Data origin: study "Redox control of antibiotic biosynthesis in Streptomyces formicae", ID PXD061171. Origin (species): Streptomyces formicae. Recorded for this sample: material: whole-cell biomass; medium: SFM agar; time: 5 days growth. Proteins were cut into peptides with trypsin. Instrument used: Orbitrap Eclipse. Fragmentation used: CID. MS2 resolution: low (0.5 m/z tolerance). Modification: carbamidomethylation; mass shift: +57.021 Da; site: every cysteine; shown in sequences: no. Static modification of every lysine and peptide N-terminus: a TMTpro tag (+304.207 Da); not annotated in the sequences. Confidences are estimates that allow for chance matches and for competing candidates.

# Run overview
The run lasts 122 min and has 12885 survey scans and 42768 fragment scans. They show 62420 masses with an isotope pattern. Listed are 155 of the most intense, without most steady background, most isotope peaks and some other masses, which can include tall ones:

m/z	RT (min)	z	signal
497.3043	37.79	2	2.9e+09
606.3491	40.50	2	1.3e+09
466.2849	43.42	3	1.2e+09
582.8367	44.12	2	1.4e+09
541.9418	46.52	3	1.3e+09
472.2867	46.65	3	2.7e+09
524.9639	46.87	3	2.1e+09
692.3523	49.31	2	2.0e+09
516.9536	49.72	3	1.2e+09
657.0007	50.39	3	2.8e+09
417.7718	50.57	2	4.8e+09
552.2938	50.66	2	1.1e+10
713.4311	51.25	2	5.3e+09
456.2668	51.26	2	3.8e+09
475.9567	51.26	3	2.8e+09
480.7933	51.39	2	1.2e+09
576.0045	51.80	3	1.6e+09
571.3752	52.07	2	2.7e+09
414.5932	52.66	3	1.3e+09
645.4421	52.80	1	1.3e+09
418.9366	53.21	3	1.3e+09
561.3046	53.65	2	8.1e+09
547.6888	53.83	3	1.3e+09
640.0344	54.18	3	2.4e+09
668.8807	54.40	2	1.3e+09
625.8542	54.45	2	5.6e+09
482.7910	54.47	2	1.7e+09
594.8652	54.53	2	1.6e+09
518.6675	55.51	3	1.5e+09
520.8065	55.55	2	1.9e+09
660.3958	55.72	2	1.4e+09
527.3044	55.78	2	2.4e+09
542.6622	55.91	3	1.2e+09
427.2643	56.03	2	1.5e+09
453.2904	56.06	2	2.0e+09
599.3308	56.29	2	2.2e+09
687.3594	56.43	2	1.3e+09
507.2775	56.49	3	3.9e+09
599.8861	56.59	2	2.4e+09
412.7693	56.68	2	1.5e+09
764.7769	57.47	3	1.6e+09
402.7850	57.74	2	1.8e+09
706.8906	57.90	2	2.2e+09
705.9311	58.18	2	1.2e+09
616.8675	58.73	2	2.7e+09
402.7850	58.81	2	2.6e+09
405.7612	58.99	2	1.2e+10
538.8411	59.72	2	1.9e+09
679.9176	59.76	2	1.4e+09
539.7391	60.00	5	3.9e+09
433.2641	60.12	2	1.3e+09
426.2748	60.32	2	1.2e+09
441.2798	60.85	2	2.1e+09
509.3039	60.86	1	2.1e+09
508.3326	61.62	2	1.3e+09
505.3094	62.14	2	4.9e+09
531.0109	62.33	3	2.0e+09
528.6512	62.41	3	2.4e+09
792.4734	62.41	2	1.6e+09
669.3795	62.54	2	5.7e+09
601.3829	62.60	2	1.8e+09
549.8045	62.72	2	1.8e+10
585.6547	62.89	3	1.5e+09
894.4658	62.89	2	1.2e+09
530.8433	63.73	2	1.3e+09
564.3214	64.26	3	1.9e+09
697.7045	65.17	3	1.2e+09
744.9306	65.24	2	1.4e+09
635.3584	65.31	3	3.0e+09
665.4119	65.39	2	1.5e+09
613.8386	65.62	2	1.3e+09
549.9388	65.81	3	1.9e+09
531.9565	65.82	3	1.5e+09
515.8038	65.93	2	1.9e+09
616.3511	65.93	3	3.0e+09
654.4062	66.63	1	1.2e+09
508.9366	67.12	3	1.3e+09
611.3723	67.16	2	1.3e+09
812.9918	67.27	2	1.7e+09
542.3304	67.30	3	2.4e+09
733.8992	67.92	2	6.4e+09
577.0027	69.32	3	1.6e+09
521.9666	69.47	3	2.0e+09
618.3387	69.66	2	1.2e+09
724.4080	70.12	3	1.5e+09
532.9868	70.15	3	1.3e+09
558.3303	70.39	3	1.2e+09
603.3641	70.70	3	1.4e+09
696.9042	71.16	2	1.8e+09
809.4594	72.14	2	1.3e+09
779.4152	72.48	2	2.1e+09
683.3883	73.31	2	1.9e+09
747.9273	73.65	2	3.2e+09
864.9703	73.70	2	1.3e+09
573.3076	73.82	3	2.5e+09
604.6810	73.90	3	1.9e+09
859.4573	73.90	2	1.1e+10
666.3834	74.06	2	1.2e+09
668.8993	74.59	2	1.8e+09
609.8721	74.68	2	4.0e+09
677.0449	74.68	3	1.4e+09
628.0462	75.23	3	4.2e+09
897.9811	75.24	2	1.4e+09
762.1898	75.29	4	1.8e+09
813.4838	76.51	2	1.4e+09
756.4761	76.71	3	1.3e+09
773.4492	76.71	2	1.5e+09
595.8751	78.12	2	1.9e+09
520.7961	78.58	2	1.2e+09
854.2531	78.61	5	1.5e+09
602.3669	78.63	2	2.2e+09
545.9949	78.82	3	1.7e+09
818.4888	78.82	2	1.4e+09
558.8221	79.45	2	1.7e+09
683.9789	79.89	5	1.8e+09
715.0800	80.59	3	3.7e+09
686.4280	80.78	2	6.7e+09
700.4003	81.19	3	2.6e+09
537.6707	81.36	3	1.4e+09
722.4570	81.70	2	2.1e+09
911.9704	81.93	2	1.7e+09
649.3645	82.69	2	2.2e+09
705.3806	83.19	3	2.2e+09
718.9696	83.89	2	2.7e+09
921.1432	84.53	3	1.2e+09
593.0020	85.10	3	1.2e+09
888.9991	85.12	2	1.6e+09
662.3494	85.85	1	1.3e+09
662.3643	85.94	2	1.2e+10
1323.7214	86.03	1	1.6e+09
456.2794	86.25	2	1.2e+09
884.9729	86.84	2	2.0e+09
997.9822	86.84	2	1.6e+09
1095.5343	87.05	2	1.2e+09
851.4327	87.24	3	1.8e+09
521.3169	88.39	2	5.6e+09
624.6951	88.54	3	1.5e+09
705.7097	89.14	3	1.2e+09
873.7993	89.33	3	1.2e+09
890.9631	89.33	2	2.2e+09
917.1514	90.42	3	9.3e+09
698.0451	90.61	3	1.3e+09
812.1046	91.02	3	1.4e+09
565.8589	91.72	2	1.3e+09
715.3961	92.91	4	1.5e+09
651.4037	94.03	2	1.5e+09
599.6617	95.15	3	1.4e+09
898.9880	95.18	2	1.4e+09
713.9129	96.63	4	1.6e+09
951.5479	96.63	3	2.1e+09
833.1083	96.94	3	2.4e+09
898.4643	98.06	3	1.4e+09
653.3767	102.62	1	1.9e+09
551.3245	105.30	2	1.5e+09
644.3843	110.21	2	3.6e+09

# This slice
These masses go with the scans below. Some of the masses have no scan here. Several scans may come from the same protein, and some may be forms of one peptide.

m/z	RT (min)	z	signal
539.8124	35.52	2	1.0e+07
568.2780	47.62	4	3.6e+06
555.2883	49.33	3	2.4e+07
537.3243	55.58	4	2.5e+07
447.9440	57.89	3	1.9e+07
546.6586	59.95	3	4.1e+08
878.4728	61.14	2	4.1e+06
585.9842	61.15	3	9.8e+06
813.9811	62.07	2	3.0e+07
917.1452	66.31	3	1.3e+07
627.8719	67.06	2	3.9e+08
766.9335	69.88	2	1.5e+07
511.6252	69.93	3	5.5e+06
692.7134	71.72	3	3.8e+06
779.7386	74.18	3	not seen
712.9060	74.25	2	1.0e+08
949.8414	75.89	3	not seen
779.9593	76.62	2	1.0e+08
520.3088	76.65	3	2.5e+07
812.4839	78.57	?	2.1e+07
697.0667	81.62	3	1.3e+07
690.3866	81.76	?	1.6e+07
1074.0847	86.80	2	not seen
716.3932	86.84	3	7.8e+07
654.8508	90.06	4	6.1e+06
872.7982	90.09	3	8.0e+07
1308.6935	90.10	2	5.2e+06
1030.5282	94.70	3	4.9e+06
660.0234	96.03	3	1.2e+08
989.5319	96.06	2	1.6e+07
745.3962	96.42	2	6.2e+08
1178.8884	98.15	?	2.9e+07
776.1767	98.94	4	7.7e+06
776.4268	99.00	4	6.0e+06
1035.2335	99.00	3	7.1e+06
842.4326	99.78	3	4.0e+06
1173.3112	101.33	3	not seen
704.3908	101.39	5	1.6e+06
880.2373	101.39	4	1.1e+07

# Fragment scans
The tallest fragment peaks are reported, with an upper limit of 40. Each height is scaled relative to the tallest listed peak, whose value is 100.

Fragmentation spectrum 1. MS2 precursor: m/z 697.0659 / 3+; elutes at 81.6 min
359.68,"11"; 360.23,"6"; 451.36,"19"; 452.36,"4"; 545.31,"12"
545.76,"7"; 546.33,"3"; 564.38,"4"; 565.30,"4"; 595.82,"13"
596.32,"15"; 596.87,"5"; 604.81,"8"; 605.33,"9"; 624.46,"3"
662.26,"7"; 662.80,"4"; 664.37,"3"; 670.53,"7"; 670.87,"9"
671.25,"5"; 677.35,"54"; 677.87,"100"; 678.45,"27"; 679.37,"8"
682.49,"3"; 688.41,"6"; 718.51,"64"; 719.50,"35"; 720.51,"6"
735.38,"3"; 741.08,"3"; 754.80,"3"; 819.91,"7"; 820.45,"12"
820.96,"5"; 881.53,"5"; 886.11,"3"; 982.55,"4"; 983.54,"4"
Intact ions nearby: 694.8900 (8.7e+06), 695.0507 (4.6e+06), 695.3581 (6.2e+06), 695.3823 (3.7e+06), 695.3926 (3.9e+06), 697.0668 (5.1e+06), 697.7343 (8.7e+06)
Annotation:
451.36: y(1) +K
564.38: y(2) +L
718.51: y(4) +PG
359.68: y(4)^2
881.53: y(5) +Y
982.55: y(6) +T
604.81: b(9)^2
545.31: b(8)-H2O^2
595.82: b(9)-H2O^2
677.35: b(10)-H2O^2 or a(4)
452.36: y(1) 13C
719.50: y(4) 13C
Putative peptide: TVAEAMTVTYPGLK
Confidence in the match: fairly confident
Protein: Beta-lactamase class C penicillin binding protein (KY5_2462, A0A291Q6R9)

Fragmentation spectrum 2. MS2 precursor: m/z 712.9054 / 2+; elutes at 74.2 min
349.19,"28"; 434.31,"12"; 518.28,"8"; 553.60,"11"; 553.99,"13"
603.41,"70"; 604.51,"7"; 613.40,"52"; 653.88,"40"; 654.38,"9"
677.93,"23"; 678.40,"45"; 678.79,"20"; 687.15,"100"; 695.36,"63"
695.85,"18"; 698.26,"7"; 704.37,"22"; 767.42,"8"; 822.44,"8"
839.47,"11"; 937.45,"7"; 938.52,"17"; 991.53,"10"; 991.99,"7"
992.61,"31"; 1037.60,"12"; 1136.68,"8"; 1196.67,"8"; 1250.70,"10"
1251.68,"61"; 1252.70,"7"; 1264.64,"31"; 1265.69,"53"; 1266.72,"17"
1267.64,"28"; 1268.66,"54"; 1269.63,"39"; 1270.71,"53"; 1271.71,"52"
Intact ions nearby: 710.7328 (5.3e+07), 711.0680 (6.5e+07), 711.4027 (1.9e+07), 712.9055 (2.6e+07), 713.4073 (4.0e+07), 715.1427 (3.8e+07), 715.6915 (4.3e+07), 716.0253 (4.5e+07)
Annotation:
991.53: y(9)
434.31: b(1) +E
767.42: b(4) +GLY
937.45: b(6) +AV
1250.70: b(9) +VVD
Putative peptide: EGLYAVVVDR
Confidence in the match: fairly confident
Protein: Transcriptional regulator, TetR family (KY5_3332, A0A291Q976)

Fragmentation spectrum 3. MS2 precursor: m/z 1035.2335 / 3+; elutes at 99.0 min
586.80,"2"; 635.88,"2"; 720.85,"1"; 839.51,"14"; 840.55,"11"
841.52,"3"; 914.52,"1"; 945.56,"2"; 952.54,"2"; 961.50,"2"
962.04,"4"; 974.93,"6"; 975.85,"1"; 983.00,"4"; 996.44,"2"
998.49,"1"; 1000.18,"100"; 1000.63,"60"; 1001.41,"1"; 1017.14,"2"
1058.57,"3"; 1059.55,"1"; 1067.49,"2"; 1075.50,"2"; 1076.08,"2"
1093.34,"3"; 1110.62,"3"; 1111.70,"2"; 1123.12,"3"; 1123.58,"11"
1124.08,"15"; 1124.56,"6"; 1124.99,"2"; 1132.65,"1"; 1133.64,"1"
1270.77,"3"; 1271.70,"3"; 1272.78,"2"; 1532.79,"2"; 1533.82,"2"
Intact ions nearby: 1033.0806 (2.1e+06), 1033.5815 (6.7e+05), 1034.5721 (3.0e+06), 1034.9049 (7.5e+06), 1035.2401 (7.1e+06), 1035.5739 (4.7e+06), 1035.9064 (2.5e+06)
Annotation:
839.51: y(5)
1110.62: y(8) +GTL
1271.70: y(22)^2
945.56: b(8)
1058.57: b(9) +I
1270.77: b(11) +LV
1123.12: b(20)-H2O^2
1124.08: b(20)-NH3^2
1059.55: b(9) 13C
1111.70: y(8) 13C
Putative peptide: AAIDGAAAILVCTPEYAGTLPGSFK via the M+2 peak
Confidence in the match: fairly confident
Protein: NADPH:quinone oxidoreductase (KY5_5705, A0A291QH04)

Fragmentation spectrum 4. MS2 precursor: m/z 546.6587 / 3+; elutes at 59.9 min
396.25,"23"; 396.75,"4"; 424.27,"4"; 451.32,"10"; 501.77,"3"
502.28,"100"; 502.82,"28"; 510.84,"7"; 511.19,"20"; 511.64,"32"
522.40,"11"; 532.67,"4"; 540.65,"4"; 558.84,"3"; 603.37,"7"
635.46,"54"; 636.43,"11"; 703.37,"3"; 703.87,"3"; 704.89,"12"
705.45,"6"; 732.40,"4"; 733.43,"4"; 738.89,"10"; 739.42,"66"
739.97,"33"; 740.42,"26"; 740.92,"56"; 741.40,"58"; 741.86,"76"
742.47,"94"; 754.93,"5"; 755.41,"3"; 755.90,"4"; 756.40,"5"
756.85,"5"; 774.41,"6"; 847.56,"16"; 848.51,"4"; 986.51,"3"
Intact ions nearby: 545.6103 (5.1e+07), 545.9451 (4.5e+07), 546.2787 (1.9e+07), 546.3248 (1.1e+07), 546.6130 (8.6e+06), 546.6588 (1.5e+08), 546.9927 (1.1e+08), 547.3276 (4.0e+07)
Annotation:
451.32: y(1) +K
522.40: y(2) +A
635.46: y(3) +L
847.56: y(5) +PD
424.27: y(5)^2
396.25: b(4)^2
558.84: b(7)^2 +PDL
774.41: b(4)-NH3
502.28: b(6)^2 or y(6)^2
636.43: y(3) 13C
848.51: y(5) 13C
Putative peptide: GWSRPDLAK
Confidence in the match: confident
Protein: Putative dipeptidase (KY5_3220c, A0A291Q9J8)

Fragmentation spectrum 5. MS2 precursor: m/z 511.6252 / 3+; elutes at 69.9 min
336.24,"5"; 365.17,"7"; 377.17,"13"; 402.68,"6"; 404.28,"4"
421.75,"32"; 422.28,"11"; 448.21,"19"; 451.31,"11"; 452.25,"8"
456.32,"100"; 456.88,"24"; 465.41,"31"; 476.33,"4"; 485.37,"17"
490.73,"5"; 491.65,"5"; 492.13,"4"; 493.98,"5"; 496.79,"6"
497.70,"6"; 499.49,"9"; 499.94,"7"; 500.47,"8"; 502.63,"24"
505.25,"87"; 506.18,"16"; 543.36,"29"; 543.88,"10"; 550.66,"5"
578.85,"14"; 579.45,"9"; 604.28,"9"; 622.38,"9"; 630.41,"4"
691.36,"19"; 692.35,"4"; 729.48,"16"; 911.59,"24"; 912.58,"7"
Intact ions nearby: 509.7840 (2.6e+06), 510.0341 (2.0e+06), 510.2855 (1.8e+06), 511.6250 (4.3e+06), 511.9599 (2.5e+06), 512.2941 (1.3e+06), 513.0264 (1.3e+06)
Annotation:
377.17: y(3) +SDR
448.21: y(4) +A
505.25: y(5) +G
604.28: y(6) +V
691.36: y(7) +S
402.68: y(8)^2 +I
404.28: b(1) +V
630.41: b(3) +PE
729.48: b(4) +V
421.75: b(5)^2 +I
465.41: b(6)^2 +S
543.36: b(8)^2 +VG
578.85: b(9)^2 +A
622.38: b(10)^2 +S
911.59: b(6)-H2O
456.32: b(6)-H2O^2
506.18: y(5) 13C
692.35: y(7) 13C
912.58: b(6)-H2O 13C
Putative peptide: VPEVISVGASDR
Confidence in the match: confident
Protein: Alkaline serine exoprotease A (KY5_0516c, A0A291Q224)

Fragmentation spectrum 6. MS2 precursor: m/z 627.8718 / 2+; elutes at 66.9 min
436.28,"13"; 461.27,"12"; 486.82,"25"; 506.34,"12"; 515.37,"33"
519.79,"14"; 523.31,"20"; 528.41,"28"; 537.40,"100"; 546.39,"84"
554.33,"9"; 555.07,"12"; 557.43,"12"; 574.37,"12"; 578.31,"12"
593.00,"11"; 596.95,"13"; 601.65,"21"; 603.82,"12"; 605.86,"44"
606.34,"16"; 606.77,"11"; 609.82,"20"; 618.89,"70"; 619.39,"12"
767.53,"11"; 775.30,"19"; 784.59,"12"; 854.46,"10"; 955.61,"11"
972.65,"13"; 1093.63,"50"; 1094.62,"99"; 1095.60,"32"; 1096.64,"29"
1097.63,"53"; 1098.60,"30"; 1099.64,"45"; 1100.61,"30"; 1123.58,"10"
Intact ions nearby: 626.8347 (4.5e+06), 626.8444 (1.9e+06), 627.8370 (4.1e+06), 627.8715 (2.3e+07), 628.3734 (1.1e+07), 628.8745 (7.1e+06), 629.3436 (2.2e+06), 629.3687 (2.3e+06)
Annotation:
461.27: b(1) +R
574.37: b(2) +L
784.59: b(4) +PL
972.65: b(6) +ST
537.40: b(7)^2 +T
557.43: b(2)-NH3
767.53: b(4)-NH3
854.46: b(5)-NH3
955.61: b(6)-NH3
546.39: a(2)
618.89: parent-H2O^2
Putative peptide: RLPLSTTY
Confidence in the match: confident
Protein: Alkaline serine exoprotease A (KY5_0516c, A0A291Q224)

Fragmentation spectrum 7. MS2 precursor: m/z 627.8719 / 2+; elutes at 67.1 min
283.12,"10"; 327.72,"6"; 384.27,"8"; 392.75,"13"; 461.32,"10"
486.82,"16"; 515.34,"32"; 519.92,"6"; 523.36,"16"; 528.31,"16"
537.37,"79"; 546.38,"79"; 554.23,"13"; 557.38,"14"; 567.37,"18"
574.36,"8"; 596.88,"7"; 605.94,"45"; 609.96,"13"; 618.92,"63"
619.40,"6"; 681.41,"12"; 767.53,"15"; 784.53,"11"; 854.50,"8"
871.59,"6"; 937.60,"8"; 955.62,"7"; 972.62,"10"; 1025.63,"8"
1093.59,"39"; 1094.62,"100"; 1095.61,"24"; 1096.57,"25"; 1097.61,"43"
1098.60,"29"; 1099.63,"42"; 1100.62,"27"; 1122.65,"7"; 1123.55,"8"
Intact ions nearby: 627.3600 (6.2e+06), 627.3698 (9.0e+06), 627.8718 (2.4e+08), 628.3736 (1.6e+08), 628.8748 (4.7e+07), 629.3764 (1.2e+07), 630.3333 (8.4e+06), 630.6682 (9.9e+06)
Same precursor as scan 6 and at about the same time. Shared peaks include that scan's b(1), b(2), b(4), b(6) and b(7)^2.
Annotation:
283.12: y(2) +TY
384.27: y(3) +T
681.41: y(6) +PLS
461.32: b(1) +R
574.36: b(2) +L
784.53: b(4) +PL
392.75: b(4)^2
871.59: b(5) +S
972.62: b(6) +T
486.82: b(6)^2
537.37: b(7)^2 +T
557.38: b(2)-NH3
767.53: b(4)-NH3
854.50: b(5)-NH3
955.62: b(6)-NH3
546.38: a(2)
618.92: parent-H2O^2
Putative peptide: RLPLSTTY
Confidence in the match: confident
Protein: Alkaline serine exoprotease A (KY5_0516c, A0A291Q224)

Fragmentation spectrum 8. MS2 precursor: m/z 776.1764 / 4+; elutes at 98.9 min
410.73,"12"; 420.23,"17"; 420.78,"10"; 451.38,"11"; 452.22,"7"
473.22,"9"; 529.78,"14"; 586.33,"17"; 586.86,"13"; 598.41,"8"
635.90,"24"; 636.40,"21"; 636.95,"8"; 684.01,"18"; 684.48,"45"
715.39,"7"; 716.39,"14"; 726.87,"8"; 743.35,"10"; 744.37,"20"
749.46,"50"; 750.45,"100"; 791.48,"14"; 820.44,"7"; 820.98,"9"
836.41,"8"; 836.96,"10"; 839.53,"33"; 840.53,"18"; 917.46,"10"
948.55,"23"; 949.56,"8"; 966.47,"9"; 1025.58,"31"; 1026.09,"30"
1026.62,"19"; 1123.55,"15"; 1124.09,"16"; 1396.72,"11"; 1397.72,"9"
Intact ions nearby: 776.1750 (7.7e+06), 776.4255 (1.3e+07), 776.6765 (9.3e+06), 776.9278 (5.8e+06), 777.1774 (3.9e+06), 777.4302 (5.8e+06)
Annotation:
451.38: y(1) +K
598.41: y(2) +F
839.53: y(5) +PGS
420.23: y(5)^2
836.41: y(13)^2
966.47: y(15)^2 +VC
635.90: b(11)^2
716.39: b(12)^2 +C
715.39: b(5)-NH3
917.46: a(8)
840.53: y(5) 13C
Putative peptide: AAIDGAAAILVCTPEYAGTLPGSFK
Confidence in the match: tentative
Protein: NADPH:quinone oxidoreductase (KY5_5705, A0A291QH04), if the peptide is right

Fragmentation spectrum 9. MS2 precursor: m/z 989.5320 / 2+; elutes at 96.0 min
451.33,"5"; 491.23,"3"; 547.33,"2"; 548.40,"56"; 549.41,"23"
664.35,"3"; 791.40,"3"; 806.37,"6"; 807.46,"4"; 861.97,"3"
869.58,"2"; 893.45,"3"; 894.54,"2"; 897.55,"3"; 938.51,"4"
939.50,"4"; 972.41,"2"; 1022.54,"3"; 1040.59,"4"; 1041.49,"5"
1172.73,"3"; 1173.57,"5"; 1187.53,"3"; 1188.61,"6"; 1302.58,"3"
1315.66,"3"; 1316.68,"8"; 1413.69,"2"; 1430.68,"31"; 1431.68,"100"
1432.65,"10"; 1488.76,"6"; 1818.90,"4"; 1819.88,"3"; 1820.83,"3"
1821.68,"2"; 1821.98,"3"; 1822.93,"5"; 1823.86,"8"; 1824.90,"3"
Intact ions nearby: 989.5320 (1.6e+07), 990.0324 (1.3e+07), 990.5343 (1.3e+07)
Annotation:
451.33: y(1) +K
548.40: y(2) +P
791.40: y(4) +QD
938.51: y(5) +F
1172.73: y(7) +SF
491.23: b(2) +SV
806.37: b(4) +WE
893.45: b(5) +S
1040.59: b(6) +F
1187.53: b(7) +F
1315.66: b(8) +Q
1430.68: b(9) +D
1022.54: b(6)-H2O
1413.69: b(9)-NH3
549.41: y(2) 13C
807.46: b(4) 13C
Putative peptide: SVWESFFQDPK
Confidence in the match: confident
Protein: 3-hydroxyacyl-CoA dehydrogenase PaaC (KY5_4117, A0A291QCF9)

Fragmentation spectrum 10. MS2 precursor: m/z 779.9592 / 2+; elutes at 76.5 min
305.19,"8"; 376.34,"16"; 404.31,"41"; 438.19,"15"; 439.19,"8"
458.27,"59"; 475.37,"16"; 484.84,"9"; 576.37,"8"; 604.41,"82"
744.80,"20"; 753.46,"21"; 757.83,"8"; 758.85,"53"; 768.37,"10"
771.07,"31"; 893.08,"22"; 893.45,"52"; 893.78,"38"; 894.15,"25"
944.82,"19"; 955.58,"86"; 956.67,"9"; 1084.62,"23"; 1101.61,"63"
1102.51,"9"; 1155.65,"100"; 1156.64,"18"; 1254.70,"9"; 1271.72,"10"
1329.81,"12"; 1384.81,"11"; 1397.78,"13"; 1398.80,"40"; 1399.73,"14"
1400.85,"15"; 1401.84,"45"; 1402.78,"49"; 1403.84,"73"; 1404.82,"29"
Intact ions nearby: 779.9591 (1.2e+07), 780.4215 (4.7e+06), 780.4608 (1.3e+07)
Annotation:
458.27: y(4)
955.58: y(9)
1084.62: y(10) +E
1155.65: y(11) +A
404.31: b(1) +V
475.37: b(2) +A
604.41: b(3) +E
1101.61: b(8)
1271.72: b(10) +AV
1384.81: b(11) +L
376.34: a(1)
576.37: a(3)
771.07: parent-H2O^2
956.67: y(9) 13C
1102.51: b(8) 13C
1156.64: y(11) 13C
Putative peptide: VAEPATIDAVLR
Confidence in the match: confident
Protein: 3-hydroxyacyl-CoA dehydrogenase PaaC (KY5_4117, A0A291QCF9)

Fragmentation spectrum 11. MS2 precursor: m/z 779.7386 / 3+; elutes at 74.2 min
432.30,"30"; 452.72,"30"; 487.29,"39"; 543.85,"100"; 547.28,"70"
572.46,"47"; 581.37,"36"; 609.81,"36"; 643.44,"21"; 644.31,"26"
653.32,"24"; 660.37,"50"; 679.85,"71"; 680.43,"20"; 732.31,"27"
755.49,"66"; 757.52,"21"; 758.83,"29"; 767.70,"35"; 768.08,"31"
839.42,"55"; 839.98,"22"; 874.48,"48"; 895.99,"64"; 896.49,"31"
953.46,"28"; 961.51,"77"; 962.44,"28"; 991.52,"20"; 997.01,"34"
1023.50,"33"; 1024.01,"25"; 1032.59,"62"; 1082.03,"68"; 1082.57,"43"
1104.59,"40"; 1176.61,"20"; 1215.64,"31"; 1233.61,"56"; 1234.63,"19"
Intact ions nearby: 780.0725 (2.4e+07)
Annotation:
432.30: y(4)
547.28: y(5) +D
660.37: y(6) +L
874.48: y(8) +DV
961.51: y(9) +S
1176.61: y(12) +GSA
1233.61: y(13) +G
572.46: b(3) +PAV
643.44: b(4) +A
757.52: b(5) +N
991.52: b(7) +M(ox)S
1104.59: b(8) +L
609.81: b(10)^2 +GG
653.32: b(11)^2 +S
732.31: b(13)^2 +AS
839.42: b(15)^2 +DV
895.99: b(16)^2 +L
953.46: b(17)^2 +D
997.01: b(18)^2 +S
1082.03: b(20)^2 +AV
644.31: b(11)-H2O^2
679.85: b(12)-H2O^2
1023.50: b(19)-H2O^2
1032.59: y(10) or b(19)^2
962.44: y(9) 13C
1234.63: y(13) 13C
Putative peptide: PAVANM(ox)SLGGSASDVLDSAVR
Confidence in the match: confident
Protein: Alkaline serine exoprotease A (KY5_0516c, A0A291Q224)

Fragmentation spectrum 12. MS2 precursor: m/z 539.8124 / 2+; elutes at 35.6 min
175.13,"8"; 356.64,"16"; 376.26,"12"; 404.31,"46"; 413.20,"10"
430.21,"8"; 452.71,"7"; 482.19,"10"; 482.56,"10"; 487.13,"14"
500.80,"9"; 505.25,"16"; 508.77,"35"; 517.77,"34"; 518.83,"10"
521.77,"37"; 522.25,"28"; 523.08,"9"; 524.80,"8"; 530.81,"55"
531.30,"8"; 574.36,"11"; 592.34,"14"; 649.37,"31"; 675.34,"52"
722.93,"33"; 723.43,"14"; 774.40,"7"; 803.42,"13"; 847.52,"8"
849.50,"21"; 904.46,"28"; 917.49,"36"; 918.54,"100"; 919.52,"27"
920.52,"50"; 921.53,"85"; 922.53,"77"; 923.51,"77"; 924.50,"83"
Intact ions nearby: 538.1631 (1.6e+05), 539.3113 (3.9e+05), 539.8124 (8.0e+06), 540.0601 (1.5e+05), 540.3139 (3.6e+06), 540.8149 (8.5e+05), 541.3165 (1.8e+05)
Annotation:
175.13: y(1) +R
430.21: y(4) +PGT
487.13: y(5) +G
675.34: y(7) +TS
404.31: b(1) +V
505.25: b(2) +T
592.34: b(3) +S
649.37: b(4) +G
803.42: b(6) +PG
904.46: b(7) +T
413.20: y(4)-NH3
376.26: a(1)
574.36: b(3)-H2O or y(6)
530.81: parent-H2O^2
Putative peptide: VTSGPGTR
Confidence in the match: confident
Protein: Beta-lactamase class C penicillin binding protein (KY5_2462, A0A291Q6R9)

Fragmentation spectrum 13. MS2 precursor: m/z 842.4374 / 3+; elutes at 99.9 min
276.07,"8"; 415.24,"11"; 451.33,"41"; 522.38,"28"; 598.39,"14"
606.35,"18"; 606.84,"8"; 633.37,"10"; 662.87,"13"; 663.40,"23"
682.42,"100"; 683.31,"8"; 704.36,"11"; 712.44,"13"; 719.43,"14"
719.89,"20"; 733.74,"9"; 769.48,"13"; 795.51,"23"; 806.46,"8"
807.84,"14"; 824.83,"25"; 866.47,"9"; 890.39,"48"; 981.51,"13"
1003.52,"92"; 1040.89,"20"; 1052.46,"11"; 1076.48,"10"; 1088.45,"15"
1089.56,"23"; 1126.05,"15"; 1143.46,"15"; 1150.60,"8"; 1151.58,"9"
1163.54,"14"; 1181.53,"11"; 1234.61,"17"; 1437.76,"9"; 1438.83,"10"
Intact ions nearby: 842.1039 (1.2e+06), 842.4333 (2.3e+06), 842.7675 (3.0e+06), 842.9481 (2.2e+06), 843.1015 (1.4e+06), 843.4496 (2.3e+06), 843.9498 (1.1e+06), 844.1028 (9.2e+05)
Annotation:
276.07: y(2) +TR
1088.45: y(10)
606.35: b(3) +M(ox)GP
662.87: b(9)^2
1437.76: b(10) +I
719.43: b(10)^2
1040.89: b(16)^2
1076.48: b(17)^2 +A
1126.05: b(18)^2 +V
1438.83: b(10) 13C
Putative peptide: M(ox)GPFELTDLIGQDVNEAVTR
Confidence in the match: tentative
Protein: 3-hydroxyacyl-CoA dehydrogenase PaaC (KY5_4117, A0A291QCF9), if the peptide is right

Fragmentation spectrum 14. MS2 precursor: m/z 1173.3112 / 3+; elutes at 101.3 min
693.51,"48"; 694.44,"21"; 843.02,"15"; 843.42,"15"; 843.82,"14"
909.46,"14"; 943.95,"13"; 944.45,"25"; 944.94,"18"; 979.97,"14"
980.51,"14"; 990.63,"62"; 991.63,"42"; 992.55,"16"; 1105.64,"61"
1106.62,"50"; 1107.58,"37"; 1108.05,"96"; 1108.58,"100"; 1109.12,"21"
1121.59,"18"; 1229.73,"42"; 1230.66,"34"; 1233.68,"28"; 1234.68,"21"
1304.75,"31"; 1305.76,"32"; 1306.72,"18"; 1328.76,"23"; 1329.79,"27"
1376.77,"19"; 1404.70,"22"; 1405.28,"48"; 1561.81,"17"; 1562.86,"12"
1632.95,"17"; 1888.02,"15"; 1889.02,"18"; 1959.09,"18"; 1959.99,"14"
Annotation:
693.51: y(3) +ELK
990.63: y(6) +PTV
1105.64: y(7) +D
1233.68: y(8) +Q
1304.75: y(9) +A
1229.73: b(9)
1328.76: b(10) +V
979.97: b(17)^2
1108.05: b(20)^2 +GQA
843.02: b(14)-H2O^2 or y(14)-H2O^2
943.95: y(16)^2 or b(16)^2
694.44: y(3) 13C
991.63: y(6) 13C
1106.62: y(7) 13C
1230.66: b(9) 13C
1234.68: y(8) 13C
Putative peptide: LQLGEVDAVVTDSALAAGQAAQDPTVELK
Confidence in the match: fairly confident
Protein: Sugar-binding protein (KY5_2806, A0A291Q8S0)

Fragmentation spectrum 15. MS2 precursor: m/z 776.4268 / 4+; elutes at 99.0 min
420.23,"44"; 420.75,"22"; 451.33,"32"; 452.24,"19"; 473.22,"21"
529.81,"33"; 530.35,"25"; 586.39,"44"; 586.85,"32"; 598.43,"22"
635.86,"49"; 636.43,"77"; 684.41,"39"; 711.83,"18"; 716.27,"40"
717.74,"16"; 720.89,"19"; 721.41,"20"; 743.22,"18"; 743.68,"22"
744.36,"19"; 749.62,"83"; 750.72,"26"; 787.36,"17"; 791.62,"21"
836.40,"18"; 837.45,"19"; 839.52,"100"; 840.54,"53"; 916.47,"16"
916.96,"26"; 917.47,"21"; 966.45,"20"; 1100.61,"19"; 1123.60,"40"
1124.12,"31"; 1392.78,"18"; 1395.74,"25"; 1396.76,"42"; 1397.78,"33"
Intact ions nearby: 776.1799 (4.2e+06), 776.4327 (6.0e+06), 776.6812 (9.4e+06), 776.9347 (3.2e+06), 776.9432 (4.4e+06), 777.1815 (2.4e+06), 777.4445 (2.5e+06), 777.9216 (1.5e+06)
Annotation:
451.33: y(1) +K
598.43: y(2) +F
839.52: y(5) +PGS
420.23: y(5)^2
836.40: y(13)^2
916.96: y(14)^2 +C
966.45: y(15)^2 +V
716.27: b(12)^2
917.47: a(8)
840.54: y(5) 13C
Putative peptide: AAIDGAAAILVCTPEYAGTLPGSFK via the M+1 peak
Confidence in the match: fairly confident
Protein: NADPH:quinone oxidoreductase (KY5_5705, A0A291QH04)

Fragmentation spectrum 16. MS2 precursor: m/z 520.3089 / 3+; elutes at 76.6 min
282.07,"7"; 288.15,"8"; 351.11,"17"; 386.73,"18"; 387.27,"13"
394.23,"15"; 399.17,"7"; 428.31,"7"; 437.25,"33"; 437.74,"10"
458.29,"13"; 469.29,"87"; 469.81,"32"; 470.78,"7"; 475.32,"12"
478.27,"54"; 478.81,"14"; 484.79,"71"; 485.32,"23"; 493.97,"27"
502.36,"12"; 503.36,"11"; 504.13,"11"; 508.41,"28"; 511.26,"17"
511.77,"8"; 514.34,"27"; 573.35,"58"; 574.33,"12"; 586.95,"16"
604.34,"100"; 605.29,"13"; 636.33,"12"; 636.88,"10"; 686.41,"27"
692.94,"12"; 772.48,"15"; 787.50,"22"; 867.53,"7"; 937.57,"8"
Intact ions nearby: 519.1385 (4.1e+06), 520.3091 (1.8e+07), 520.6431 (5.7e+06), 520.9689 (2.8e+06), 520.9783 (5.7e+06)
The same neutral mass as scan 10, in a different charge state and at about the same time. The peaks in common include scan 10's b(2), b(3) and y(4).
Annotation:
288.15: y(2) +LR
387.27: y(3) +V
458.29: y(4) +A
573.35: y(5) +D
686.41: y(6) +I
787.50: y(7) +T
394.23: y(7)^2
478.27: y(9)^2 +PA
475.32: b(2) +VA
604.34: b(3) +E
772.48: b(5) +PA
437.25: b(6)^2 +T
493.97: b(7)^2 +I
586.95: b(9)^2 +DA
636.33: b(10)^2 +V
692.94: b(11)^2 +L
937.57: y(9)-H2O
469.29: y(9)-H2O^2
428.31: b(6)-H2O^2
484.79: b(7)-H2O^2
514.34: parent-H2O^3
574.33: y(5) 13C
605.29: b(3) 13C
Putative peptide: VAEPATIDAVLR
Confidence in the match: confident
Protein: 3-hydroxyacyl-CoA dehydrogenase PaaC (KY5_4117, A0A291QCF9)

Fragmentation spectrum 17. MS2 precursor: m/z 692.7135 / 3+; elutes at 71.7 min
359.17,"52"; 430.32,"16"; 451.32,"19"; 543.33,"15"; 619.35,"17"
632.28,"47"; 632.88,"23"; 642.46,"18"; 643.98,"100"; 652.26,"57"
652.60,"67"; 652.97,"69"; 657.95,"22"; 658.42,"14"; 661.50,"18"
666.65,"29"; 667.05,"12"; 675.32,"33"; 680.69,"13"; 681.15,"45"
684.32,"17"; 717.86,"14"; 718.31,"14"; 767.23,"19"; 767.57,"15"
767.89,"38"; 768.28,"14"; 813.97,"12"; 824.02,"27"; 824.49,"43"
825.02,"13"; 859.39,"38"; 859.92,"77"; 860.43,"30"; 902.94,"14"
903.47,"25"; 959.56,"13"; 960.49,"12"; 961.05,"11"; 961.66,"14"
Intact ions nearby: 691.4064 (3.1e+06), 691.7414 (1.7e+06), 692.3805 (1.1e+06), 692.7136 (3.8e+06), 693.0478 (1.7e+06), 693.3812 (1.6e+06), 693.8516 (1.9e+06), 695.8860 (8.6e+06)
Annotation:
359.17: y(3) +SPR
430.32: y(4) +A
543.33: y(5) +L
642.46: y(6) +V
661.50: b(11)^2
718.31: b(12)^2 +L
767.89: b(13)^2 +V
824.02: b(14)^2 +L
859.92: b(15)^2 +A
902.94: b(16)^2 +S
652.60: b(11)-H2O^2
Putative peptide: VSDNTVDGGTALVLASPR
Confidence in the match: tentative
Protein: Right handed beta helix domain-containing protein (KY5_0207c, A0A291Q157), if the peptide is right

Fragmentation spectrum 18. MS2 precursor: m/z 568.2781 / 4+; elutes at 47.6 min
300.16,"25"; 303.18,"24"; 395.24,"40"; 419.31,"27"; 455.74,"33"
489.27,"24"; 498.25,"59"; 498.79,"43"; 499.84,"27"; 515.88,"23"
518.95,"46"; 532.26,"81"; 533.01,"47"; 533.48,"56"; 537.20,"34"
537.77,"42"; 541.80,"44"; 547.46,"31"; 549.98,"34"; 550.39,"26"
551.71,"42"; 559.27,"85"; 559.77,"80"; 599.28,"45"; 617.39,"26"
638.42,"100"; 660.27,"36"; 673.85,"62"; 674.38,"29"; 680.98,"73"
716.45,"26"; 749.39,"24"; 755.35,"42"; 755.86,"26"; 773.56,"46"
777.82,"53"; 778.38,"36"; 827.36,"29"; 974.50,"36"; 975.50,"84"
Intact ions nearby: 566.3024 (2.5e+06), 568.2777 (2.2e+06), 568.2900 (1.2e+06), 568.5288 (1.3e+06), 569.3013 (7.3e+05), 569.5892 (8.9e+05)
Annotation:
395.24: y(3) +YGR
532.26: y(4) +H
660.27: y(5) +Q
498.25: y(8)^2 +AYT
599.28: y(10)^2 +SD
680.98: y(11)^2 +Y
749.39: y(12)^2 +H
777.82: y(13)^2 +G
827.36: y(14)^2 +V
419.31: b(1) +N
617.39: b(3) +PT
716.45: b(4) +V
773.56: b(5) +G
455.74: b(6)^2 +H
638.42: b(9)^2 +YSD
673.85: b(10)^2 +A
755.35: b(11)^2 +Y
489.27: y(8)-H2O^2
Putative peptide: NPTVGHYSDAYTQHYGR
Confidence in the match: confident
Protein: Uncharacterized protein (KY5_7411, A0A291QL43)

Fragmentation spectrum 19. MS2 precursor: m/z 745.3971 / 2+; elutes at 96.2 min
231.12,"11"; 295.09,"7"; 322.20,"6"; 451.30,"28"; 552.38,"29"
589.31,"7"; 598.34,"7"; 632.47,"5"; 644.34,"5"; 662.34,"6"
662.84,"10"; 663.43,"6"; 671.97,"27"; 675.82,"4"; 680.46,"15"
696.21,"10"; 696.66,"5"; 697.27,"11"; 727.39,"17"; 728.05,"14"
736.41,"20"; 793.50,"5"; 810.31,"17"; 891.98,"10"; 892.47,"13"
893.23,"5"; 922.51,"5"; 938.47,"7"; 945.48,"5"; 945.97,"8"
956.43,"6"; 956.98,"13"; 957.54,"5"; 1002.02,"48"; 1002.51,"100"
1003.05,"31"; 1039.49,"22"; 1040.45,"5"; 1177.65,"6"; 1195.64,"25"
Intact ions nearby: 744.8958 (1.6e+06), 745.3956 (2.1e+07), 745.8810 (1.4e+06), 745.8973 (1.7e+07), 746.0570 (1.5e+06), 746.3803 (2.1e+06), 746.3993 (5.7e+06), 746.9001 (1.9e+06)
Annotation: no ion series assigned
Putative peptide: none found

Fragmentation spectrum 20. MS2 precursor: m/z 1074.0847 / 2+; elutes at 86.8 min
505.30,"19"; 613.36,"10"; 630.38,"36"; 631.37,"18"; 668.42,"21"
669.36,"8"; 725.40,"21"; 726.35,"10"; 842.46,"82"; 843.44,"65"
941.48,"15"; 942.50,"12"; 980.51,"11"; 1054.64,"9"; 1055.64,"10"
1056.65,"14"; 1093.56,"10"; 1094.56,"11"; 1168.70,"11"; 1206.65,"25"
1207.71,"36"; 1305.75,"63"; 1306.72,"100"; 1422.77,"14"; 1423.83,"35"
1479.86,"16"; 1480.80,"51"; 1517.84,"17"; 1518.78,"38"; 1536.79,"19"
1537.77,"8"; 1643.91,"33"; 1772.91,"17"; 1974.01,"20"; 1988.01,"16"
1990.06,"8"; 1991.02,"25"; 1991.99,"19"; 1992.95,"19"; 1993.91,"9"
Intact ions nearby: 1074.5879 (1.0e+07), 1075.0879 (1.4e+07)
Annotation:
630.38: y(5)
842.46: y(7) +PD
941.48: y(8) +V
1054.64: y(9) +L
1422.77: y(13)
1479.86: y(14) +G
505.30: b(2) +AE
668.42: b(3) +Y
725.40: b(4) +G
980.51: b(7) +PGT
1093.56: b(8) +L
1206.65: b(9) +L
1305.75: b(10) +V
1517.84: b(12) +PD
613.36: y(5)-NH3
631.37: y(5) 13C
669.36: b(3) 13C
726.35: b(4) 13C
Putative peptide: AEYGPGTLLVPDQLVDR
Confidence in the match: confident
Protein: Purine nucleoside phosphorylase (KY5_3389, A0A291QA84)

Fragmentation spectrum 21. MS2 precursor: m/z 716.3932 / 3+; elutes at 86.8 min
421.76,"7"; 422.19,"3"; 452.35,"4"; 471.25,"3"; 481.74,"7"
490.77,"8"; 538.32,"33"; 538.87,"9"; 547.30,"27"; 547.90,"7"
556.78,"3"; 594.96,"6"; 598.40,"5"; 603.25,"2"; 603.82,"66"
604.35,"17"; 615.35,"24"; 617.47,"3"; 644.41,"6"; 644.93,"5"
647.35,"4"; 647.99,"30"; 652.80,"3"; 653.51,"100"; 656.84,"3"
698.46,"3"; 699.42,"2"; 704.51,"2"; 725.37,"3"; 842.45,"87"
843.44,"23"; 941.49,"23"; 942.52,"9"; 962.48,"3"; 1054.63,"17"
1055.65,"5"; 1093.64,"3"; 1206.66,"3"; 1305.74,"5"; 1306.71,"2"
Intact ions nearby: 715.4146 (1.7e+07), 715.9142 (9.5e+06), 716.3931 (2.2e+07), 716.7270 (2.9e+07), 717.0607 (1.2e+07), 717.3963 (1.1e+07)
Same neutral mass as scan 20, at another charge and at about the same time. Shared peaks include scan 20's b(4), b(8), b(9), b(10), y(7), y(8) and y(9).
Annotation:
842.45: y(7)
421.76: y(7)^2
941.49: y(8) +V
471.25: y(8)^2
1054.63: y(9) +L
725.37: b(4)
490.77: b(7)^2 +PGT
1093.64: b(8) +L
547.30: b(8)^2
1206.66: b(9) +L
603.82: b(9)^2
1305.74: b(10) +V
653.51: b(10)^2
962.48: b(7)-H2O
538.32: b(8)-H2O^2
594.96: b(9)-H2O^2
644.41: b(10)-H2O^2
843.44: y(7) 13C
942.52: y(8) 13C
1055.65: y(9) 13C
1306.71: b(10) 13C
Putative peptide: AEYGPGTLLVPDQLVDR
Confidence in the match: fairly confident
Protein: Purine nucleoside phosphorylase (KY5_3389, A0A291QA84)

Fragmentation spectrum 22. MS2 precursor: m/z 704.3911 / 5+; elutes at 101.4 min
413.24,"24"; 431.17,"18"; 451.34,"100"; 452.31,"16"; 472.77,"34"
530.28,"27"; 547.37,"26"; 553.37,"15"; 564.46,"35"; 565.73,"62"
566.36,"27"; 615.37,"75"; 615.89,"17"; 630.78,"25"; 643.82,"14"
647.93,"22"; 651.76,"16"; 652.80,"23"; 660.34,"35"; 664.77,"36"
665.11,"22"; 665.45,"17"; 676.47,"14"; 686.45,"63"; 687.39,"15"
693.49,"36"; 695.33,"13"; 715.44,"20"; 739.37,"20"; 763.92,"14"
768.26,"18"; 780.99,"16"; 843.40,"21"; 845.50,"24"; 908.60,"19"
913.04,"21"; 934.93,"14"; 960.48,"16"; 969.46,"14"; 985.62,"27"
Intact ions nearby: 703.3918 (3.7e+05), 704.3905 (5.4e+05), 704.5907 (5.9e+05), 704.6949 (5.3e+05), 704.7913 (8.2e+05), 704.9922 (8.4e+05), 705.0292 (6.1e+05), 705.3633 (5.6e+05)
Annotation:
451.34: y(1) +K
564.46: y(2) +L
693.49: y(3) +E
553.37: y(7)^2
780.99: y(12)^2
845.50: b(5)
547.37: y(2)-NH3
676.47: y(3)-NH3
908.60: y(15)^2 or b(15)^2
452.31: y(1) 13C
Putative peptide: LQLGEVDAVVTDSALAAGQAAQDPTVELK
Confidence in the match: fairly confident
Protein: Sugar-binding protein (KY5_2806, A0A291Q8S0)

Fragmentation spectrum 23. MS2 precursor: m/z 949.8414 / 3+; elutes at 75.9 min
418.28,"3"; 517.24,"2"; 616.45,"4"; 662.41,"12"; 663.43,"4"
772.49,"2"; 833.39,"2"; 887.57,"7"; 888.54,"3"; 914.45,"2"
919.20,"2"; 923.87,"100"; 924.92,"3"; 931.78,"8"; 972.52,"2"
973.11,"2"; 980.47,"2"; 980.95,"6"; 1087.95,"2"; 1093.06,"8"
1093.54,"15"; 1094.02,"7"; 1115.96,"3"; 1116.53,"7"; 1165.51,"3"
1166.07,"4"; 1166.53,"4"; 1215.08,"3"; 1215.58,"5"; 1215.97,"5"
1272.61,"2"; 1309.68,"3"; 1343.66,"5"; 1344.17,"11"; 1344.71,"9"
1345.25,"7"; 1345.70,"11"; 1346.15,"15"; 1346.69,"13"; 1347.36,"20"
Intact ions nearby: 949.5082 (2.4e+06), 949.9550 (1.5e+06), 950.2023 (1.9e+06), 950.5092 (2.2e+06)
Annotation:
662.41: y(3) +PNK
980.47: y(13)^2
1115.96: y(16)^2 +GVD
1165.51: y(17)^2 +V
1215.08: y(18)^2 +V
418.28: b(1) +L
517.24: b(2) +V
616.45: b(3) +V
772.49: b(5) +GV
887.57: b(6) +D
1093.54: b(16)^2
663.43: y(3) 13C
888.54: b(6) 13C
Putative peptide: LVVGVDQNSYQWGYRDPNK via the M+1 peak
Confidence in the match: fairly confident
Protein: Sugar-binding protein (KY5_2806, A0A291Q8S0)

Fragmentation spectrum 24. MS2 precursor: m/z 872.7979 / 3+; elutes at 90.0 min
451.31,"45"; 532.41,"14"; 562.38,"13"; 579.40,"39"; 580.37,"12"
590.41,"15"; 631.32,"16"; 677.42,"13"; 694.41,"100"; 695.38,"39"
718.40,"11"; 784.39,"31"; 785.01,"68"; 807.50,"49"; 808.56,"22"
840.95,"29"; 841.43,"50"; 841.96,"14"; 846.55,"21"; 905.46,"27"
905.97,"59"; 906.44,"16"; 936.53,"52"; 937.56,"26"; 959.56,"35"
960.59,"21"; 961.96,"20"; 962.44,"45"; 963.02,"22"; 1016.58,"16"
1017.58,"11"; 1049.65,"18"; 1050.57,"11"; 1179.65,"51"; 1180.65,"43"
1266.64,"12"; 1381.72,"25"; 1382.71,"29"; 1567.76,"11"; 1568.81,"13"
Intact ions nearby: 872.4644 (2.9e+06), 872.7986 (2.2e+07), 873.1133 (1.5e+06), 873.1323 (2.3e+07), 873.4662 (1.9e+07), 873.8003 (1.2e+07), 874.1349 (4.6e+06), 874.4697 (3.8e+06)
Annotation:
451.31: y(1) +K
579.40: y(2) +Q
694.41: y(3) +D
807.50: y(4) +I
936.53: y(5) +E
1049.65: y(6) +L
532.41: b(3) +AGV
718.40: b(5) +GE
846.55: b(6) +Q
959.56: b(7) +L
1016.58: b(8) +G
1179.65: b(9) +Y
590.41: b(9)^2
1266.64: b(10) +S
1381.72: b(11) +D
1567.76: b(12) +W
784.39: b(12)^2
841.43: b(13)^2 +L
905.46: b(14)^2 +E
962.44: b(15)^2 +I
562.38: y(2)-NH3
677.42: y(3)-NH3
580.37: y(2) 13C
695.38: y(3) 13C
808.56: y(4) 13C
937.56: y(5) 13C
960.59: b(7) 13C
1017.58: b(8) 13C
1050.57: y(6) 13C
1180.65: b(9) 13C
1568.81: b(12) 13C
Putative peptide: AGVGEQLGYSDWLEIDQK
Confidence in the match: confident
Protein: Acyl dehydratase (KY5_1562, A0A291Q487)

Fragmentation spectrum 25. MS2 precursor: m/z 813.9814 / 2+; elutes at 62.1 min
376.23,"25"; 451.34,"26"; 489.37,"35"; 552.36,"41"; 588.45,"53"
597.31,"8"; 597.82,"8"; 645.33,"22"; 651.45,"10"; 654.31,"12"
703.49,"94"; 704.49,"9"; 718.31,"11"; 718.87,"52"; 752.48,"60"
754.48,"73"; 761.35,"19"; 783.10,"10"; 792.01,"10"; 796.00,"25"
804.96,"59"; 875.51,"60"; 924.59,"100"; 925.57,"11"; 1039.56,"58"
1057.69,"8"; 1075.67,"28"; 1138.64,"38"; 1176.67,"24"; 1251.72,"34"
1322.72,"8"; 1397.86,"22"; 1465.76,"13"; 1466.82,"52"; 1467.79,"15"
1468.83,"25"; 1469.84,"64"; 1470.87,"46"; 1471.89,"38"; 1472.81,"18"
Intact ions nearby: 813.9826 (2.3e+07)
Annotation:
451.34: y(1) +K
552.36: y(2) +T
651.45: y(3) +V
752.48: y(4) +T
924.59: y(6) +GD
1039.56: y(7) +D
1138.64: y(8) +V
1251.72: y(9) +L
376.23: b(1) +A
489.37: b(2) +L
588.45: b(3) +V
703.49: b(4) +D
875.51: b(6) +GD
1075.67: b(8) +TV
1176.67: b(9) +T
1057.69: b(8)-H2O
804.96: parent-H2O^2
704.49: b(4) 13C
925.57: y(6) 13C
Putative peptide: ALVDGDTVTK
Confidence in the match: confident
Protein: Cation transporter (KY5_3189c, A0A291Q9N6)

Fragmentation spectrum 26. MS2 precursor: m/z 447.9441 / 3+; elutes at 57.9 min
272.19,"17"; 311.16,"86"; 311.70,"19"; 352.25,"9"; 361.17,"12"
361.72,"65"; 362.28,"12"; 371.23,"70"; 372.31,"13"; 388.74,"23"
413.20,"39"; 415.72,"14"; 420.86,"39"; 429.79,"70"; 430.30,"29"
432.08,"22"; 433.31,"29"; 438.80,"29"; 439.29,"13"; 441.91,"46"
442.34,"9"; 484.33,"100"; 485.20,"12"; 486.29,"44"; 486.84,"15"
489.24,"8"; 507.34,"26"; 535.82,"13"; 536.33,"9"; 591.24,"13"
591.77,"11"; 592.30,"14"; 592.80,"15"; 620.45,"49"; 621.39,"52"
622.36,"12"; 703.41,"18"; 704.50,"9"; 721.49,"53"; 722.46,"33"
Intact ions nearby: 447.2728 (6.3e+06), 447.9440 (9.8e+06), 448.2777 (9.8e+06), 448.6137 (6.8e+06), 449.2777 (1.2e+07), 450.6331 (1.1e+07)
Annotation:
272.19: y(2) +PR
371.23: y(3) +V
484.33: y(4) +L
621.39: y(5) +H
311.16: y(5)^2
507.34: b(2) +TT
620.45: b(3) +I
721.49: b(4) +T
361.17: b(4)^2
429.79: b(5)^2 +H
486.29: b(6)^2 +L
535.82: b(7)^2 +V
703.41: b(4)-H2O
441.91: parent-H2O^3
372.31: y(3) 13C
485.20: y(4) 13C
622.36: y(5) 13C
704.50: b(4)-H2O 13C
Putative peptide: TTITHLVPR
Confidence in the match: confident
Protein: Lipid A export ATP-binding/permease protein MsbA (KY5_7445, A0A291QLW9)

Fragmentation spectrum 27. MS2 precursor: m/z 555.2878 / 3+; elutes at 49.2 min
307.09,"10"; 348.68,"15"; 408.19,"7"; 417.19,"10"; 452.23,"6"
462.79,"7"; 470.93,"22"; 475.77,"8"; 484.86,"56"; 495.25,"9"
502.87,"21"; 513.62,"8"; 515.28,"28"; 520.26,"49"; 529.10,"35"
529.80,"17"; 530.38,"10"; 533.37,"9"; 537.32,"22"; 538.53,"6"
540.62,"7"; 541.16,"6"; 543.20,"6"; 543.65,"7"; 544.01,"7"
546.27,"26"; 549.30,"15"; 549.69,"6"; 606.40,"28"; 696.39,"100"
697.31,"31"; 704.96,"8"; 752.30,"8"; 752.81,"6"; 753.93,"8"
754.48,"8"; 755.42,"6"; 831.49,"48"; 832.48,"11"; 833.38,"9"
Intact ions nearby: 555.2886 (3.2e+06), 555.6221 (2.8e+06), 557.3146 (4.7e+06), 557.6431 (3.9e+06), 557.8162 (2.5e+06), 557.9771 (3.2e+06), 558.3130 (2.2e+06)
Annotation:
452.23: y(4)
696.39: y(6) +PF
348.68: y(6)^2
417.19: y(7)^2 +H
529.80: y(9)^2 +PQ
606.40: b(3) +EAT
831.49: b(5) +PQ
484.86: b(6)^2 +H
533.37: b(7)^2 +P
475.77: b(6)-H2O^2
549.30: parent-H2O^3
697.31: y(6) 13C
832.48: b(5) 13C
Putative peptide: EATPQHPFGYGR
Confidence in the match: fairly confident
Protein: Cation transporter (KY5_3189c, A0A291Q9N6)

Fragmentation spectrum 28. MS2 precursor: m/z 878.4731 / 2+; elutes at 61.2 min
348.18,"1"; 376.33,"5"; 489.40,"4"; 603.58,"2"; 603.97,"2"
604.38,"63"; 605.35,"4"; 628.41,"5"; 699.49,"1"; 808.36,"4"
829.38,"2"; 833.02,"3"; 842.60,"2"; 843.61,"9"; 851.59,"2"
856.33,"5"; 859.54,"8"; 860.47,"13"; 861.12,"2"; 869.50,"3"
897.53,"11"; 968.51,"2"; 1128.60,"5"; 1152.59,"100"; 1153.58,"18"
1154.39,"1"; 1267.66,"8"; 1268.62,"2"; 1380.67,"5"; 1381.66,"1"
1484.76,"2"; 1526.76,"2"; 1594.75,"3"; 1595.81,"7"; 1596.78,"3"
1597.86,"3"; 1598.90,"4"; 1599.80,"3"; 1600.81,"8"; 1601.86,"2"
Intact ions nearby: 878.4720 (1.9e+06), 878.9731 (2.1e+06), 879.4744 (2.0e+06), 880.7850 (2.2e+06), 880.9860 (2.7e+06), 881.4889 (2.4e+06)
Annotation:
628.41: y(5)
699.49: y(6) +A
897.53: y(8) +PT
968.51: y(9) +A
1152.59: y(11) +PS
1267.66: y(12) +D
1380.67: y(13) +L
376.33: b(1) +A
489.40: b(2) +L
604.38: b(3) +D
859.54: b(6) +PSA
1128.60: b(9) +PTA
1484.76: b(12) +PCV
869.50: parent-H2O^2
605.35: b(3) 13C
1153.58: y(11) 13C
1268.62: y(12) 13C
1381.66: y(13) 13C
Putative peptide: ALDPSAPTAPCVPR
Confidence in the match: confident
Protein: Putative secreted lipase (KY5_7581, A0A291QLM0)

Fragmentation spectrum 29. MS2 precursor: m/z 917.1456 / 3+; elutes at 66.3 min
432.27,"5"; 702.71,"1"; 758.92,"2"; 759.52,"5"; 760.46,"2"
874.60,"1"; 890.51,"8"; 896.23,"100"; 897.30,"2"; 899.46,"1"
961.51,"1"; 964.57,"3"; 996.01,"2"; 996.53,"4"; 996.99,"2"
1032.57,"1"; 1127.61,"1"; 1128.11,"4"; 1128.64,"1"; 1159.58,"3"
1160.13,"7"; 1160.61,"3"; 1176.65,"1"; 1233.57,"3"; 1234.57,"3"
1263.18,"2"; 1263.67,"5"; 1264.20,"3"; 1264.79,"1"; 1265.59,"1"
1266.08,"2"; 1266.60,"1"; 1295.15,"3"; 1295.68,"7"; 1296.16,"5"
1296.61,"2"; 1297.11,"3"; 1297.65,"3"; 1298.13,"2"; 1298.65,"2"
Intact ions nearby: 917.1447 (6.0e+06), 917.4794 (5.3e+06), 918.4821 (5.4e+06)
Annotation:
432.27: y(4)
759.52: y(7) +VLD
1233.57: y(13)
760.46: y(7) 13C
1234.57: y(13) 13C
Putative peptide: NAARPAVANM(ox)SLGGSASDVLDSAVR
Confidence in the match: fairly confident
Protein: Alkaline serine exoprotease A (KY5_0516c, A0A291Q224)

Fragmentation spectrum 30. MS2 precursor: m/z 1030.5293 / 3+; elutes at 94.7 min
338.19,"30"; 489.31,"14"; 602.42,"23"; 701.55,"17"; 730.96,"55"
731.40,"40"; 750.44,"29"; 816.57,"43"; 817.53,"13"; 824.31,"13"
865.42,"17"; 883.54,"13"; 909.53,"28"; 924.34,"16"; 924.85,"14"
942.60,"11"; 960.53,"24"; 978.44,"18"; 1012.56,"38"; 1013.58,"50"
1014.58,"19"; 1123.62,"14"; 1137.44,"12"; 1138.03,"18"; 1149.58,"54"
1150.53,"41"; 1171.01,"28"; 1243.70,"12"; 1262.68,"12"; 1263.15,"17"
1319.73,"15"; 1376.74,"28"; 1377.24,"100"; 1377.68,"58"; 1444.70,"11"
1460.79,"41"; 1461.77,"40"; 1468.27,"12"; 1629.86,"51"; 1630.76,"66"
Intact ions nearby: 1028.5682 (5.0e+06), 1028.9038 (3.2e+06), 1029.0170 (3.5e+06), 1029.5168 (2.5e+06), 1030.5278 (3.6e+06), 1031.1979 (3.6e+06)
Annotation:
338.19: y(2) +YR
750.44: y(6)
865.42: y(7) +D
1012.56: y(8) +F
1149.58: y(9) +H
1262.68: y(10) +I
1460.79: y(12) +PT
730.96: y(12)^2
924.34: y(16)^2
1138.03: y(21)^2
489.31: b(2) +LA
602.42: b(3) +L
701.55: b(4) +V
816.57: b(5) +D
960.53: b(7) +GS
1243.70: b(10) +APD
1629.86: b(14)
1171.01: b(20)^2
1263.15: b(22)^2 +LA
1376.74: b(24)^2 +LD
942.60: b(7)-H2O
1013.58: b(8)-H2O
824.31: y(14)^2 or y(23)-H2O^3
817.53: b(5) 13C
1014.58: b(8)-H2O 13C
1150.53: y(9) 13C
1461.77: y(12) 13C
Putative peptide: LALVDGSAPDAEADPTIHFDLALDYR
Confidence in the match: confident
Protein: 3-hydroxyacyl-CoA dehydrogenase PaaC (KY5_4117, A0A291QCF9)

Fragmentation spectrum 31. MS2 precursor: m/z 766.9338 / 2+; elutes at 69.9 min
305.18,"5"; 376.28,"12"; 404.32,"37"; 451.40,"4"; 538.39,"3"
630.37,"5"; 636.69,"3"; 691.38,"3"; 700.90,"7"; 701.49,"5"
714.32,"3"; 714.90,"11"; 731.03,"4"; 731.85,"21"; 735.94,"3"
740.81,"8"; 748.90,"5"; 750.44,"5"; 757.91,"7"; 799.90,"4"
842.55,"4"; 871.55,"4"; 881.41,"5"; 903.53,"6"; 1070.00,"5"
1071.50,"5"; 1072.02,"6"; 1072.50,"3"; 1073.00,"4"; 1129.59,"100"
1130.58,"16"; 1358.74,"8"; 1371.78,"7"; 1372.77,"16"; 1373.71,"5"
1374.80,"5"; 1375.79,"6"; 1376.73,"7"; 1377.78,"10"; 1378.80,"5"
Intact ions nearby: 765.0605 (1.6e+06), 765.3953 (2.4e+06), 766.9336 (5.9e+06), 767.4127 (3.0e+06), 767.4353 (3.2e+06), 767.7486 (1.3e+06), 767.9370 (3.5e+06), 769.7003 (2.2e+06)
Same neutral mass as scan 5, in a different charge state and at about the same time. Recurring here: that scan's b(1), b(3) and y(7).
Annotation:
691.38: y(7)
903.53: y(9) +VI
1129.59: y(11) +PE
404.32: b(1) +V
630.37: b(3) +PE
842.55: b(5) +VI
1358.74: b(11)
376.28: a(1)
701.49: a(4)
757.91: parent-H2O^2
1130.58: y(11) 13C
Putative peptide: VPEVISVGASDR
Confidence in the match: fairly confident
Protein: Alkaline serine exoprotease A (KY5_0516c, A0A291Q224)

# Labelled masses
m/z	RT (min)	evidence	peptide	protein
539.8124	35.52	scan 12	VTSGPGTR	Beta-lactamase class C penicillin binding protein (A0A291Q6R9)
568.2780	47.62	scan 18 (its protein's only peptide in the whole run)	NPTVGHYSDAYTQHYGR	Uncharacterized protein (A0A291QL43) (rests on one peptide)
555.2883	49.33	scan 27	EATPQHPFGYGR	Cation transporter (A0A291Q9N6)
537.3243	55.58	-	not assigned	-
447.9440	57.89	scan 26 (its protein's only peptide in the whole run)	TTITHLVPR	Lipid A export ATP-binding/permease protein MsbA (A0A291QLW9) (rests on one peptide)
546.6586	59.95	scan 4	GWSRPDLAK	Putative dipeptidase (A0A291Q9J8)
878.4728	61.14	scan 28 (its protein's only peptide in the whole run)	ALDPSAPTAPCVPR	Putative secreted lipase (A0A291QLM0) (rests on one peptide)
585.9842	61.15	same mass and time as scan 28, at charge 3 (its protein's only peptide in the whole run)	ALDPSAPTAPCVPR	Putative secreted lipase (A0A291QLM0) (rests on one peptide)
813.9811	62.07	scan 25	ALVDGDTVTK	Cation transporter (A0A291Q9N6)
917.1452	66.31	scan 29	NAARPAVANM(ox)SLGGSASDVLDSAVR	Alkaline serine exoprotease A (A0A291Q224)
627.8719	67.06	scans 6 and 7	RLPLSTTY	Alkaline serine exoprotease A (A0A291Q224)
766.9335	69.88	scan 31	VPEVISVGASDR	Alkaline serine exoprotease A (A0A291Q224)
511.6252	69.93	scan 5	VPEVISVGASDR	Alkaline serine exoprotease A (A0A291Q224)
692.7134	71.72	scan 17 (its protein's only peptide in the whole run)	VSDNTVDGGTALVLASPR (uncertain)	Right handed beta helix domain-containing protein (A0A291Q157), if the peptide is right (rests on one peptide)
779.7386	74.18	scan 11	PAVANM(ox)SLGGSASDVLDSAVR	Alkaline serine exoprotease A (A0A291Q224)
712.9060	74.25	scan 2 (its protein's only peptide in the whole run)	EGLYAVVVDR	Transcriptional regulator, TetR family (A0A291Q976) (rests on one peptide)
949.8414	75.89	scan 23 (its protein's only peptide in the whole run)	LVVGVDQNSYQWGYRDPNK via the M+1 peak	Sugar-binding protein (A0A291Q8S0) (rests on one peptide)
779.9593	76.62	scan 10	VAEPATIDAVLR	3-hydroxyacyl-CoA dehydrogenase PaaC (A0A291QCF9)
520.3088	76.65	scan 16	VAEPATIDAVLR	3-hydroxyacyl-CoA dehydrogenase PaaC (A0A291QCF9)
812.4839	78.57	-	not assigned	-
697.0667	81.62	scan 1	TVAEAMTVTYPGLK	Beta-lactamase class C penicillin binding protein (A0A291Q6R9)
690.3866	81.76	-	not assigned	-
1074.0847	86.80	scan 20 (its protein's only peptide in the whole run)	AEYGPGTLLVPDQLVDR	Purine nucleoside phosphorylase (A0A291QA84) (rests on one peptide)
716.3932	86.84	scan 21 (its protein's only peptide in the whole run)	AEYGPGTLLVPDQLVDR	Purine nucleoside phosphorylase (A0A291QA84) (rests on one peptide)
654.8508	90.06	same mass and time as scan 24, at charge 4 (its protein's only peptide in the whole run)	AGVGEQLGYSDWLEIDQK	Acyl dehydratase (A0A291Q487) (rests on one peptide)
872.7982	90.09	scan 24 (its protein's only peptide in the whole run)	AGVGEQLGYSDWLEIDQK	Acyl dehydratase (A0A291Q487) (rests on one peptide)
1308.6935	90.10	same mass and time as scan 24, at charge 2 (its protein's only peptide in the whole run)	AGVGEQLGYSDWLEIDQK	Acyl dehydratase (A0A291Q487) (rests on one peptide)
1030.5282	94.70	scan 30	LALVDGSAPDAEADPTIHFDLALDYR	3-hydroxyacyl-CoA dehydrogenase PaaC (A0A291QCF9)
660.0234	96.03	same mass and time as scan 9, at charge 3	SVWESFFQDPK	3-hydroxyacyl-CoA dehydrogenase PaaC (A0A291QCF9)
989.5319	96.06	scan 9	SVWESFFQDPK	3-hydroxyacyl-CoA dehydrogenase PaaC (A0A291QCF9)
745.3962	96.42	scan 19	not assigned	-
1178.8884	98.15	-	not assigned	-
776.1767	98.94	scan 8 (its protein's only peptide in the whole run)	AAIDGAAAILVCTPEYAGTLPGSFK (uncertain)	NADPH:quinone oxidoreductase (A0A291QH04), if the peptide is right (rests on one peptide)
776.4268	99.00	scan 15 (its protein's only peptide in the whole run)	AAIDGAAAILVCTPEYAGTLPGSFK via the M+1 peak	NADPH:quinone oxidoreductase (A0A291QH04) (rests on one peptide)
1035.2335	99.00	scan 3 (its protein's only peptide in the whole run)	AAIDGAAAILVCTPEYAGTLPGSFK via the M+2 peak	NADPH:quinone oxidoreductase (A0A291QH04) (rests on one peptide)
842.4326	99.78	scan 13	M(ox)GPFELTDLIGQDVNEAVTR (uncertain)	3-hydroxyacyl-CoA dehydrogenase PaaC (A0A291QCF9), if the peptide is right
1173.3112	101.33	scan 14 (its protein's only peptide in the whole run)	LQLGEVDAVVTDSALAAGQAAQDPTVELK	Sugar-binding protein (A0A291Q8S0) (rests on one peptide)
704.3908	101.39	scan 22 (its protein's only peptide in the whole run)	LQLGEVDAVVTDSALAAGQAAQDPTVELK	Sugar-binding protein (A0A291Q8S0) (rests on one peptide)
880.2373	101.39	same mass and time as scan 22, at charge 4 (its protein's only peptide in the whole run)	LQLGEVDAVVTDSALAAGQAAQDPTVELK	Sugar-binding protein (A0A291Q8S0) (rests on one peptide)

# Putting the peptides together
- Scans 1 and 12: 2 peptides of Beta-lactamase class C penicillin binding protein (KY5_2462, A0A291Q6R9). These scans cover residues 90-97 and 173-186 of its 273 residues.
- Scans 5, 6, 7, 11, 29 and 31: 4 peptides of Alkaline serine exoprotease A (KY5_0516c, A0A291Q224). These scans cover residues 149-156, 252-276 and 306-317 of its 414 residues.
- Scans 9, 10, 16 and 30: 3 peptides of 3-hydroxyacyl-CoA dehydrogenase PaaC (KY5_4117, A0A291QCF9). These scans cover residues 212-223, 250-260 and 352-377 of its 503 residues. Scan 13 may belong here too.
- Scans 14, 22 and 23: 2 peptides of Sugar-binding protein (KY5_2806, A0A291Q8S0). These scans cover residues 91-109 and 240-268 of its 331 residues.
- Scans 25 and 27: 2 peptides of Cation transporter (KY5_3189c, A0A291Q9N6). These scans cover residues 63-74 and 233-242 of its 319 residues.